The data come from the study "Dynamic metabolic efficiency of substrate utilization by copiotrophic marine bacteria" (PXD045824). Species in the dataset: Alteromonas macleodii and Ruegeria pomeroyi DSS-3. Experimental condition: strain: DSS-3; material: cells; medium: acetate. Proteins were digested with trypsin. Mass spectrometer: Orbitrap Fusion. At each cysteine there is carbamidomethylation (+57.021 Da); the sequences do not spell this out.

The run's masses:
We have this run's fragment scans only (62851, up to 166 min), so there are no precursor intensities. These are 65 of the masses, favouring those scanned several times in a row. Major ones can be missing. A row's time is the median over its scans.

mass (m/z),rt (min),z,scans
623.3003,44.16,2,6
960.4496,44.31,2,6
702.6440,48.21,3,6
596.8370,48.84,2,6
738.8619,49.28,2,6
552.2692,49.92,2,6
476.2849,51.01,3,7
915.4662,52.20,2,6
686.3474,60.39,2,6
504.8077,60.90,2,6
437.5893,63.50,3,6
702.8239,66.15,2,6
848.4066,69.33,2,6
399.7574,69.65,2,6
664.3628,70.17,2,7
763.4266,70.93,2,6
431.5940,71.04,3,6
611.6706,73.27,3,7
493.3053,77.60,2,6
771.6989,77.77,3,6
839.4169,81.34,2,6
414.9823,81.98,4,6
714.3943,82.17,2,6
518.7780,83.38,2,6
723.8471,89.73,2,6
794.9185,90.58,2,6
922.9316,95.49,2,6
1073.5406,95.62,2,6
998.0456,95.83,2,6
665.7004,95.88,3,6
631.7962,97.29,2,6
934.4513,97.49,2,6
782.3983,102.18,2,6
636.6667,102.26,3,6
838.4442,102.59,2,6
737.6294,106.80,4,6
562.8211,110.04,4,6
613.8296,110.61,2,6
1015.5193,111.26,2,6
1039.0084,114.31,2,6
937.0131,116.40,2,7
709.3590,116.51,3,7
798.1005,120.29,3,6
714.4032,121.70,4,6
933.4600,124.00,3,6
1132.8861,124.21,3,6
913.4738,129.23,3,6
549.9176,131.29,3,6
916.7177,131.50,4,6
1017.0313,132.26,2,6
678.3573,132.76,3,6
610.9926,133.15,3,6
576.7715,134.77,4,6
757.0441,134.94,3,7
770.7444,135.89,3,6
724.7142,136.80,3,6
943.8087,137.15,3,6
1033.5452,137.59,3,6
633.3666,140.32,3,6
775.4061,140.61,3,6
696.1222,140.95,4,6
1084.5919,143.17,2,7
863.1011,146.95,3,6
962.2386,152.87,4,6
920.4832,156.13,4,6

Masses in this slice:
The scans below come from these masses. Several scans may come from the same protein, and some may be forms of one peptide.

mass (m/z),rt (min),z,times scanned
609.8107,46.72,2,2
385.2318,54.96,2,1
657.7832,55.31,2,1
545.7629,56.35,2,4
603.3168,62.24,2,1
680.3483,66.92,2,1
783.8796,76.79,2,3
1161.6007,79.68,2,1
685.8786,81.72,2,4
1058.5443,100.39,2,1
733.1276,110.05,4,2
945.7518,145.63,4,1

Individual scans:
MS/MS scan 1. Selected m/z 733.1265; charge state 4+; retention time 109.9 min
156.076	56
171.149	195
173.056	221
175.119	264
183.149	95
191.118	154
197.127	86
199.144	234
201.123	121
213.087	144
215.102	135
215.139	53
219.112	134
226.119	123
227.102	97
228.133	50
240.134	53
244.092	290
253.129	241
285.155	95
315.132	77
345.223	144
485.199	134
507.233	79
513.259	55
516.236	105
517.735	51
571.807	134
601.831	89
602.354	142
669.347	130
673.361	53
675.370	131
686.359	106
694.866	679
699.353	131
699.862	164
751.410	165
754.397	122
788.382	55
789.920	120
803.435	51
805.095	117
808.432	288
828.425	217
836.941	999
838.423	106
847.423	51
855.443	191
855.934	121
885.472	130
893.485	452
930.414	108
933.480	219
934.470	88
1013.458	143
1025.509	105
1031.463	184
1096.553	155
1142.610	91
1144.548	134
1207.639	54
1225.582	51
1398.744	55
Ion assignments: {"175.119": "y_1 +R", "345.223": "y_3 +VA", "673.361": "y_6 +QAE", "933.480": "y_8 +PY", "601.831": "y_10++ +RL", "694.866": "y_12++ +GE", "751.410": "y_13++ +L", "808.432": "y_14++ +N", "836.941": "y_15++ +G", "893.485": "y_16++ +L", "173.056": "b_2 +DG", "244.092": "b_3 +A", "315.132": "b_4 +A", "930.414": "b_10", "1031.463": "b_11 +T", "516.236": "b_11++", "1144.548": "b_12 +L", "828.425": "y_15-NH3++", "1398.744": "y_27-H2O++", "1013.458": "b_11-H2O", "507.233": "b_11-H2O++", "197.127": "TL-H2O internal", "215.139": "TL internal", "228.133": "NL internal", "285.155": "LGN internal"}
Likeliest peptide: DGAASGKVEDTLLGNLGERLPYQAEVAR
Confidence in the match: 90%
Not ruled out: none in contention
Source protein: Cellulose-binding domain protein (SPO0844, Q5LV58)

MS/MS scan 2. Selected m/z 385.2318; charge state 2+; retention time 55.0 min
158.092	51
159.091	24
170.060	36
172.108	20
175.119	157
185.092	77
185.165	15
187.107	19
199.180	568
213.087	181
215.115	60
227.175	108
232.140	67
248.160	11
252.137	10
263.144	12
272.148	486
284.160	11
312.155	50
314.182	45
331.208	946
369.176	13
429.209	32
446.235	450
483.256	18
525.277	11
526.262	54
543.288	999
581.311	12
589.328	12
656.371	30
Ion assignments: {"175.119": "y_1 +R", "232.140": "y_2 +G", "331.208": "y_3 +V", "446.235": "y_4 +D", "543.288": "y_5 +P", "272.148": "y_5++", "656.371": "y_6 +L", "227.175": "b_2 +IL", "158.092": "y_1-NH3", "215.115": "y_2-NH3", "314.182": "y_3-NH3", "429.209": "y_4-NH3", "525.277": "y_5-H2O", "526.262": "y_5-NH3", "263.144": "y_5-H2O++", "199.180": "a_2", "185.092": "PD-CO internal", "213.087": "PD internal", "312.155": "PDV internal", "369.176": "PDVG internal"}
Likeliest peptide: ILPDVGR
Confidence in the match: 99%
Not ruled out: none in contention
Source protein: Isoleucine--tRNA ligase (ileS, Q5LNR7)

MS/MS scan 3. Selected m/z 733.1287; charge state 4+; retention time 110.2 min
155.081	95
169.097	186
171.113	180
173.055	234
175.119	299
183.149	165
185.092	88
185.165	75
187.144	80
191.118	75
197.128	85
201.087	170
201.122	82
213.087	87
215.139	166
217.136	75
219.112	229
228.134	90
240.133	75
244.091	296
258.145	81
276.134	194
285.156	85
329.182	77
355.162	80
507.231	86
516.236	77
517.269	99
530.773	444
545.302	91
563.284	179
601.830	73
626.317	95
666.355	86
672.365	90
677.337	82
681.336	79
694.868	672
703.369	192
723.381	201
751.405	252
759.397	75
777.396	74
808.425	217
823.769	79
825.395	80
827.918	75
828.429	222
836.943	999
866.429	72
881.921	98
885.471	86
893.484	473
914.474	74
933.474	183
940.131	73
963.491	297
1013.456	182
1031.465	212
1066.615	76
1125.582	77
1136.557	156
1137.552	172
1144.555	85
Same precursor as scan 1 and at about the same time. The peaks in common include scan 1's y_1, y_8, y_10++, y_12++, y_13++, y_14++, y_15++ and y_16++.
Ion assignments: {"175.119": "y_1 +R", "545.302": "y_5", "933.474": "y_8 +PYQ", "601.830": "y_10++ +RL", "666.355": "y_11++ +E", "694.868": "y_12++ +G", "751.405": "y_13++ +L", "808.425": "y_14++ +N", "836.943": "y_15++ +G", "893.484": "y_16++ +L", "173.055": "b_2 +DG", "244.091": "b_3 +A", "1031.465": "b_11", "516.236": "b_11++", "1144.555": "b_12 +L", "828.429": "y_15-NH3++", "1013.456": "b_11-H2O", "507.231": "b_11-H2O++", "171.113": "LG internal", "187.144": "TL-CO internal", "197.128": "TL-H2O internal", "201.087": "AE internal", "215.139": "TL internal", "228.134": "NL internal", "285.156": "LGN internal"}
Likeliest peptide: DGAASGKVEDTLLGNLGERLPYQAEVAR
Confidence in the match: 90%
Not ruled out: none in contention
Source protein: Cellulose-binding domain protein (SPO0844, Q5LV58)
Another precursor seems to contribute: SNFLLHYNFPPYSVGEVGR (3+), giving y_5 517.269, y_7 703.369, y_8 866.429, y_9 963.491, b_9 1136.557

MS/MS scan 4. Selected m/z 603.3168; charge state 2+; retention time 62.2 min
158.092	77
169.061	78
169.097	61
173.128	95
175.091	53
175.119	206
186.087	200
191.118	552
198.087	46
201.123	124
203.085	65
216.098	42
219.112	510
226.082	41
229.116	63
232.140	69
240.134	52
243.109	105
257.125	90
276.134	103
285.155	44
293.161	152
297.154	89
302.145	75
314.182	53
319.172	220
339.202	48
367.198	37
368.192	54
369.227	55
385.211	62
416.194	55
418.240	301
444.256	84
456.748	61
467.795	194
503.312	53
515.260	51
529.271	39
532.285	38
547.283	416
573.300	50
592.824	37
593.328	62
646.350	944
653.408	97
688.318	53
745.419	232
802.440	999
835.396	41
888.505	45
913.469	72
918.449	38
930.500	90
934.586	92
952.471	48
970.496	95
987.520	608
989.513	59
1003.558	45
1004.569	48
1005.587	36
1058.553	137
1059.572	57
Ion assignments: {"175.119": "y_1 +R", "232.140": "y_2 +G", "319.172": "y_3 +S", "418.240": "y_4 +V", "547.283": "y_5 +E", "646.350": "y_6 +V", "745.419": "y_7 +V", "802.440": "y_8 +G", "930.500": "y_9 +Q", "987.520": "y_10 +G", "1058.553": "y_11 +A", "219.112": "b_2 +FA", "276.134": "b_3 +G", "158.092": "y_1-NH3", "302.145": "y_3-NH3", "529.271": "y_5-H2O", "913.469": "y_9-NH3", "456.748": "y_9-H2O++", "970.496": "y_10-NH3", "191.118": "a_2", "186.087": "GQ internal", "201.123": "VE-CO internal", "229.116": "VE internal", "243.109": "GQG internal", "257.125": "AGQ internal", "285.155": "QGV internal"}
Likeliest peptide: FAGQGVVEVSGR
Confidence in the match: 99%
Not ruled out: none in contention
Source protein: Cellulose-binding domain protein (SPO0844, Q5LV58)

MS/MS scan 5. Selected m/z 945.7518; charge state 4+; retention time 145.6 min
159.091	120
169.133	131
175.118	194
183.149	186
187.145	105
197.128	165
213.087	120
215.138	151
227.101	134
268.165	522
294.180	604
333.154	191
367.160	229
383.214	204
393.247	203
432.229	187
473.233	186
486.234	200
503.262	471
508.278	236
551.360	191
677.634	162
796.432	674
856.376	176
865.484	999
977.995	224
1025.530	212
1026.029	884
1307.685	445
Ion assignments: {"294.180": "y_2 +FK", "393.247": "y_3 +V", "197.128": "y_3++", "508.278": "y_4 +D", "865.484": "y_7 +PFL", "1307.685": "y_11", "333.154": "b_3 +QGF", "432.229": "b_4 +V", "503.262": "b_5 +A", "796.432": "b_8 +PPV", "486.234": "b_5-NH3", "227.101": "PE internal", "268.165": "VAP internal", "159.091": "W immonium"}
Likeliest peptide: QGFVAPPVPEGTVPVAIGLAGVNDWSVQQPFLDVFK as its M+1 isotope
Confidence in the match: 85%
Not ruled out: none in contention
Source protein: Cellulose-binding domain protein (SPO0844, Q5LV58)

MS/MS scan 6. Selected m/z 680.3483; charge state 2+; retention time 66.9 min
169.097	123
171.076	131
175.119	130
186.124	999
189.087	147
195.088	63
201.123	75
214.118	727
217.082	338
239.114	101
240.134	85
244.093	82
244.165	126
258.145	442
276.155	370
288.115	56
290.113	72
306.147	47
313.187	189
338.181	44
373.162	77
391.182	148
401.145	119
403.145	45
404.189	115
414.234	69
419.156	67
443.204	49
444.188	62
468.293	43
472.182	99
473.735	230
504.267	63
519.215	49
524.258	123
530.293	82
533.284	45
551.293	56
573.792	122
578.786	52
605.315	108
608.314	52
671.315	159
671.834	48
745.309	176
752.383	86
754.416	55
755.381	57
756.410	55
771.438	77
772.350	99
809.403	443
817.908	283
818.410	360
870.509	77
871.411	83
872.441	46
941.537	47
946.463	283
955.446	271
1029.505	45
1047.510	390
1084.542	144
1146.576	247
Ion assignments: {"276.155": "y_2 +EK", "391.182": "y_3 +D", "504.267": "y_4 +L", "605.315": "y_5 +T", "752.383": "y_6 +F", "809.403": "y_7 +G", "946.463": "y_8 +H", "473.735": "y_8++", "1047.510": "y_9 +T", "524.258": "y_9++", "1146.576": "y_10 +V", "573.792": "y_10++", "214.118": "b_2 +NV", "313.187": "b_3 +V", "414.234": "b_4 +T", "551.293": "b_5 +H", "608.314": "b_6 +G", "755.381": "b_7 +F", "1084.542": "b_10 +TLD", "258.145": "y_2-H2O", "1029.505": "y_9-H2O", "533.284": "b_5-H2O", "186.124": "a_2", "671.834": "precursor-NH3++", "195.088": "HG internal", "201.123": "VT internal", "239.114": "TH internal", "306.147": "GFT internal", "338.181": "VTH internal", "443.204": "THGF internal"}
Likeliest peptide: NVVTHGFTLDEK
Confidence in the match: 99%
Not ruled out: none in contention
Source protein: Isoleucine--tRNA ligase (ileS, Q5LNR7)
Another precursor seems to contribute: TDADPTLRPDPLPEDNDR (3+), giving y_1 175.119, b_2 217.082, b_4 403.145, y_3 404.189, y_4 519.215, y_6 745.309, y_8 955.446

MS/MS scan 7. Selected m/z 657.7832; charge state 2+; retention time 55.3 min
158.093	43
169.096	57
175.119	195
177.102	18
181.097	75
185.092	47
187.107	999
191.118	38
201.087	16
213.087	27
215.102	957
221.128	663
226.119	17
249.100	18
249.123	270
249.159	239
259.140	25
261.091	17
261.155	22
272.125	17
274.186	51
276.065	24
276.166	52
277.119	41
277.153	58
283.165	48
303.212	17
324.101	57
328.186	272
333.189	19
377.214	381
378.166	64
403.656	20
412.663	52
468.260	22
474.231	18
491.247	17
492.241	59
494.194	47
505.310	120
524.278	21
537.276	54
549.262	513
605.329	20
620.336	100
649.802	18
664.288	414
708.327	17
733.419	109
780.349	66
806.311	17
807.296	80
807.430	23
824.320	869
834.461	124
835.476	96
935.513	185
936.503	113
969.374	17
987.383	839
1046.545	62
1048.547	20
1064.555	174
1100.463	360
Ion assignments: {"175.119": "y_1 +R", "276.166": "y_2 +T", "377.214": "y_3 +T", "492.241": "y_4 +D", "549.262": "y_5 +G", "664.288": "y_6 +D", "824.320": "y_7 +C", "412.663": "y_7++", "987.383": "y_8 +Y", "494.194": "y_8++", "1100.463": "y_9 +L", "215.102": "b_2 +DV", "328.186": "b_3 +L", "491.247": "b_4 +Y", "158.093": "y_1-NH3", "259.140": "y_2-NH3", "474.231": "y_4-H2O", "806.311": "y_7-H2O", "807.296": "y_7-NH3", "403.656": "y_7-H2O++", "969.374": "y_8-H2O", "187.107": "a_2", "249.159": "LY-CO internal", "276.065": "CD internal", "277.153": "LY internal", "324.101": "YC internal"}
Likeliest peptide: DVLYCDGDTTR
Confidence in the match: 99%
Not ruled out: none in contention
Source protein: Isoleucine--tRNA ligase (ileS, Q5LNR7)

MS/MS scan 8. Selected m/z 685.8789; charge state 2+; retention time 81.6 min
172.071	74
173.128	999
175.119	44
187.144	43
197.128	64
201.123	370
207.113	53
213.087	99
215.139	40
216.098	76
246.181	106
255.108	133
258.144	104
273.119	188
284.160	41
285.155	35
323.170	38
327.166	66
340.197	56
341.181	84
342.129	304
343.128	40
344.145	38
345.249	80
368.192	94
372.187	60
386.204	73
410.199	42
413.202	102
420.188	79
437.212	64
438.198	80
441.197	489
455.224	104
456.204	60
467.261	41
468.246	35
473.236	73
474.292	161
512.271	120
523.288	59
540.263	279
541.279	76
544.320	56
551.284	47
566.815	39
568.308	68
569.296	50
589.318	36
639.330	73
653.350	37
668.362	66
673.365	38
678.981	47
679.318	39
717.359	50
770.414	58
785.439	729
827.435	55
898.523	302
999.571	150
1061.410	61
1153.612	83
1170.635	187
Ion assignments: {"246.181": "y_2 +VK", "345.249": "y_3 +V", "474.292": "y_4 +E", "589.318": "y_5 +D", "785.439": "y_7 +VP", "898.523": "y_8 +I", "999.571": "y_9 +T", "1170.635": "y_11 +GN", "201.123": "b_2 +SL", "258.144": "b_3 +G", "372.187": "b_4 +N", "473.236": "b_5 +T", "1153.612": "y_11-NH3", "455.224": "b_5-H2O", "456.204": "b_5-NH3", "568.308": "b_6-H2O", "569.296": "b_6-NH3", "668.362": "b_7-NH3", "173.128": "a_2", "172.071": "GN internal", "187.144": "TI-CO internal", "197.128": "VP internal", "213.087": "PD internal", "215.139": "TI internal", "216.098": "NT internal", "255.108": "GNT-H2O internal", "273.119": "GNT internal", "285.155": "LGN internal", "342.129": "PDE internal", "344.145": "DEV internal", "386.204": "LGNT internal", "441.197": "VPDE internal", "540.263": "PDEVV internal"}
Likeliest peptide: SLGNTIVPDEVVK
Confidence in the match: 99%
Not ruled out: none in contention
Source protein: Isoleucine--tRNA ligase (ileS, Q5LNR7)

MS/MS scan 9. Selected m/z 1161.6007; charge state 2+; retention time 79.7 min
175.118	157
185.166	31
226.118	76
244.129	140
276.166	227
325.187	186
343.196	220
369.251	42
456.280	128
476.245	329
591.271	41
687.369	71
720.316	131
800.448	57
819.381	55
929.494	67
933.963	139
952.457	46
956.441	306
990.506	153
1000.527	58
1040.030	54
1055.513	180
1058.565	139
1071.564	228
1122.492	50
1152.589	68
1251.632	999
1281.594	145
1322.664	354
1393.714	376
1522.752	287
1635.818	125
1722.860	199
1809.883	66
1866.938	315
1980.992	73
Ion assignments: {"175.118": "y_1 +R", "276.166": "y_2 +T", "476.245": "y_4 +AE", "591.271": "y_5 +D", "720.316": "y_6 +E", "819.381": "y_7 +V", "956.441": "y_8 +H", "1055.513": "y_9 +V", "1251.632": "y_11 +PV", "1322.664": "y_12 +A", "1393.714": "y_13 +A", "1522.752": "y_14 +E", "1635.818": "y_15 +L", "1722.860": "y_16 +S", "1809.883": "y_17 +S", "1866.938": "y_18 +G", "933.963": "y_18++", "990.506": "y_19++ +I", "1040.030": "y_20++ +V", "244.129": "b_2 +DK", "343.196": "b_3 +V", "456.280": "b_4 +I", "687.369": "b_7 +GSS", "800.448": "b_8 +L", "929.494": "b_9 +E", "1000.527": "b_10 +A", "1071.564": "b_11 +A", "226.118": "b_2-H2O", "325.187": "b_3-H2O", "1152.589": "precursor-H2O++"}
Likeliest peptide: DKVIGSSLEAAPVVHVEDAETR
Confidence in the match: 99%
Not ruled out: none in contention
Source protein: Isoleucine--tRNA ligase (ileS, Q5LNR7)

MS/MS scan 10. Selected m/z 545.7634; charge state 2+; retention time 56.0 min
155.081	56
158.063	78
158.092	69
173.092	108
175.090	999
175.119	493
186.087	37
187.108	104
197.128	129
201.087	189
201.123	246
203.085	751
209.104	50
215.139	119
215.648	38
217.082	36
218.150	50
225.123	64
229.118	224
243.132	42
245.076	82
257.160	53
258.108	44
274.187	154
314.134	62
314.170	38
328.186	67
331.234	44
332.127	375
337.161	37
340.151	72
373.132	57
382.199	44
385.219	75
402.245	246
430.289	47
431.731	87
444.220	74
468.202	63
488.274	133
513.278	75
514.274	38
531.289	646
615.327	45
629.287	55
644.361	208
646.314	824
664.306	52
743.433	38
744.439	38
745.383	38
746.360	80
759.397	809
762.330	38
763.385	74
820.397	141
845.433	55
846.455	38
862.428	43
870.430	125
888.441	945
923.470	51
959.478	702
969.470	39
Ion assignments: {"175.119": "y_1 +R", "274.187": "y_2 +V", "402.245": "y_3 +Q", "531.289": "y_4 +E", "646.314": "y_5 +D", "759.397": "y_6 +L", "888.441": "y_7 +E", "959.478": "y_8 +A", "203.085": "b_2 +MA", "332.127": "b_3 +E", "158.092": "y_1-NH3", "257.160": "y_2-NH3", "385.219": "y_3-NH3", "513.278": "y_4-H2O", "629.287": "y_5-NH3", "870.430": "y_7-H2O", "175.090": "a_2", "173.092": "AE-CO internal", "201.087": "AE internal", "201.123": "LD-CO internal", "215.139": "EL-CO internal", "217.082": "DE-CO internal", "225.123": "EL-H2O internal", "229.118": "LD internal", "243.132": "EL internal", "245.076": "DE internal", "258.108": "EQ internal", "314.170": "AEL internal", "373.132": "DEQ internal"}
Likeliest peptide: MAELDEQVR
Confidence in the match: 99%
Not ruled out: none in contention
Source protein: Isoleucine--tRNA ligase (ileS, Q5LNR7)

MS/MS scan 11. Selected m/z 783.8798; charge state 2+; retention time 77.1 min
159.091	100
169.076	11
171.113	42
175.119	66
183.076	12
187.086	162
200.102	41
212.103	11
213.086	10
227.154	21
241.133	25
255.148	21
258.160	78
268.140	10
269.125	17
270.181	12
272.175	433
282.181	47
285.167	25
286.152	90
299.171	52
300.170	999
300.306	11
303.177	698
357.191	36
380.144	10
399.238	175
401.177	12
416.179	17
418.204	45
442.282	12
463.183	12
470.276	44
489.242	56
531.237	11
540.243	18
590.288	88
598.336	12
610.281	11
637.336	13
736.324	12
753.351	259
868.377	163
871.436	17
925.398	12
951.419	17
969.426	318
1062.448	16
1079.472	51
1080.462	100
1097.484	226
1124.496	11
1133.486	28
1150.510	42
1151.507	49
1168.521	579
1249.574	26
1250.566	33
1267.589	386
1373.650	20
Ion assignments: {"175.119": "y_1 +R", "303.177": "y_2 +Q", "418.204": "y_3 +D", "489.242": "y_4 +A", "590.288": "y_5 +T", "753.351": "y_6 +Y", "868.377": "y_7 +D", "969.426": "y_8 +T", "1097.484": "y_9 +Q", "1168.521": "y_10 +A", "1267.589": "y_11 +V", "300.170": "b_2 +LW", "399.238": "b_3 +V", "470.276": "b_4 +A", "598.336": "b_5 +Q", "285.167": "y_2-H2O", "286.152": "y_2-NH3", "401.177": "y_3-NH3", "736.324": "y_6-NH3", "951.419": "y_8-H2O", "1079.472": "y_9-H2O", "1080.462": "y_9-NH3", "540.243": "y_9-H2O++", "1150.510": "y_10-H2O", "1249.574": "y_11-H2O", "1250.566": "y_11-NH3", "272.175": "a_2", "442.282": "a_4", "171.113": "VA internal", "200.102": "AQ internal", "299.171": "VAQ internal", "357.191": "WVA internal", "380.144": "TDY internal", "416.179": "AQTD internal", "159.091": "W immonium", "1151.507": "y_10-H2O iso1"}
Likeliest peptide: LWVAQTDYTADQR
Confidence in the match: 99%
Not ruled out: none in contention
Source protein: Isoleucine--tRNA ligase (ileS, Q5LNR7)

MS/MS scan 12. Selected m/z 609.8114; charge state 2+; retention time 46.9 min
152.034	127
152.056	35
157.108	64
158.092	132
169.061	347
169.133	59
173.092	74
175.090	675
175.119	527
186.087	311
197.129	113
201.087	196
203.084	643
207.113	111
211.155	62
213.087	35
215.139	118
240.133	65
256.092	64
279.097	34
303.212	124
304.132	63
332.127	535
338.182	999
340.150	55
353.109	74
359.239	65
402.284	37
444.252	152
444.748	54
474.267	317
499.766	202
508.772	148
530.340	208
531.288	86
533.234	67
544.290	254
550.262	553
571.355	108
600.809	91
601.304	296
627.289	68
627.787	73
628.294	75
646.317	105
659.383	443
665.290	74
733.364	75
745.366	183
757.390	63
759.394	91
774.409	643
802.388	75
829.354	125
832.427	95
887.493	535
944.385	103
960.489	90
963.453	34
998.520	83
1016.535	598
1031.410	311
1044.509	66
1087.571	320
Against scan 10, the neutral mass is about 128.10 Da heavier. The peaks in common include scan 10's b_2 and b_3. Shifted by that mass: that scan's y_1 to 303.212 (y_2 here), y_2 to 402.284 (y_3 here), y_3 to 530.340 (y_4 here), y_4 to 659.383 (y_5 here), y_5 to 774.409 (y_6 here).
Ion assignments: {"303.212": "y_2 +RK", "402.284": "y_3 +V", "530.340": "y_4 +Q", "659.383": "y_5 +E", "774.409": "y_6 +D", "887.493": "y_7 +L", "444.252": "y_7++", "1016.535": "y_8 +E", "508.772": "y_8++", "1087.571": "y_9 +A", "544.290": "y_9++", "203.084": "b_2 +MA", "332.127": "b_3 +E", "757.390": "y_6-NH3", "998.520": "y_8-H2O", "499.766": "y_8-H2O++", "175.090": "a_2", "304.132": "a_3", "600.809": "precursor-H2O++", "173.092": "AE-CO internal", "201.087": "AE internal"}
Likeliest peptide: MAELDEQVRK
Confidence in the match: 99%
Not ruled out: none in contention
Source protein: Isoleucine--tRNA ligase (ileS, Q5LNR7)

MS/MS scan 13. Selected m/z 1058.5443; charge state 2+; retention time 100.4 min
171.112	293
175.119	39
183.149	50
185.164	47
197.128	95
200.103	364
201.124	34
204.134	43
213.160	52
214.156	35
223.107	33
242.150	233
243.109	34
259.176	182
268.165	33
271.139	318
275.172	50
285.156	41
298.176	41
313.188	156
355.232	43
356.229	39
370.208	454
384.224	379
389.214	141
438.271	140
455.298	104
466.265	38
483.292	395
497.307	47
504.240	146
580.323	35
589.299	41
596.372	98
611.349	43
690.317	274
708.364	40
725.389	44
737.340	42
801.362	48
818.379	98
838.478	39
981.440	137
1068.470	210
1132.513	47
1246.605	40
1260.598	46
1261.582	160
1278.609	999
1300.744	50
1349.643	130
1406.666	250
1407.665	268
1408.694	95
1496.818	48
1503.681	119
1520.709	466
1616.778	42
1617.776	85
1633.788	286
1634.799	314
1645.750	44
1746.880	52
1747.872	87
Ion assignments: {"275.172": "y_3 +GAK", "389.214": "y_4 +N", "504.240": "y_5 +D", "690.317": "y_6 +W", "818.379": "y_7 +Q", "981.440": "y_8 +Y", "1068.470": "y_9 +S", "1278.609": "y_11 +PL", "1349.643": "y_12 +A", "1406.666": "y_13 +G", "1520.709": "y_14 +N", "1633.788": "y_15 +I", "1746.880": "y_16 +I", "171.112": "b_2 +VA", "242.150": "b_3 +A", "370.208": "b_4 +Q", "483.292": "b_5 +I", "596.372": "b_6 +I", "838.478": "b_9 +NGA", "201.124": "y_2-NH3", "1260.598": "y_11-H2O", "1261.582": "y_11-NH3", "1503.681": "y_14-NH3", "1616.778": "y_15-NH3", "466.265": "b_5-NH3", "214.156": "a_3", "455.298": "a_5", "200.103": "AQ internal", "243.109": "NGA internal", "271.139": "AAQ internal", "285.156": "ING internal", "298.176": "PLS internal", "313.188": "AQI internal", "355.232": "QII internal", "384.224": "AAQI internal", "589.299": "PLSYQ internal", "1407.665": "y_13 iso1", "1634.799": "y_15 iso1", "1747.872": "y_16 iso1"}
Likeliest peptide: VAAQIINGAPLSYQWDNGAK
Confidence in the match: 99%
Not ruled out: none in contention
Source protein: Cellulose-binding domain protein (SPO0844, Q5LV58)

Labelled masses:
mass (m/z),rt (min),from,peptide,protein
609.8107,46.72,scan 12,MAELDEQVRK,ileS
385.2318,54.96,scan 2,ILPDVGR,ileS
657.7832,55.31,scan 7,DVLYCDGDTTR,ileS
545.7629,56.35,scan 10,MAELDEQVR,ileS
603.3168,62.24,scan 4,FAGQGVVEVSGR,Cellulose-binding domain protein (Q5LV58)
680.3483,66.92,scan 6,NVVTHGFTLDEK,ileS
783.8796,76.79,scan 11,LWVAQTDYTADQR,ileS
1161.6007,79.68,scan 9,DKVIGSSLEAAPVVHVEDAETR,ileS
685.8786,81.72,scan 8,SLGNTIVPDEVVK,ileS
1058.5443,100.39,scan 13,VAAQIINGAPLSYQWDNGAK,Cellulose-binding domain protein (Q5LV58)
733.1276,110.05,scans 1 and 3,DGAASGKVEDTLLGNLGERLPYQAEVAR,Cellulose-binding domain protein (Q5LV58)
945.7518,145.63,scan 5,QGFVAPPVPEGTVPVAIGLAGVNDWSVQQPFLDVFK as its M+1 isotope,Cellulose-binding domain protein (Q5LV58)

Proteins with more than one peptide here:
- Scans 1, 3, 4, 5 and 13: 4 peptides of Cellulose-binding domain protein (SPO0844, Q5LV58). These scans cover residues 37-56, 297-332, 398-409 and 723-750 of its 845 residues.
- Scans 2, 6, 7, 8, 9, 10, 11 and 12: 8 peptides of Isoleucine--tRNA ligase (ileS, Q5LNR7). These scans cover residues 635-646, 653-665, 674-686, 739-748, 780-790, 873-894 and 949-955 of its 970 residues.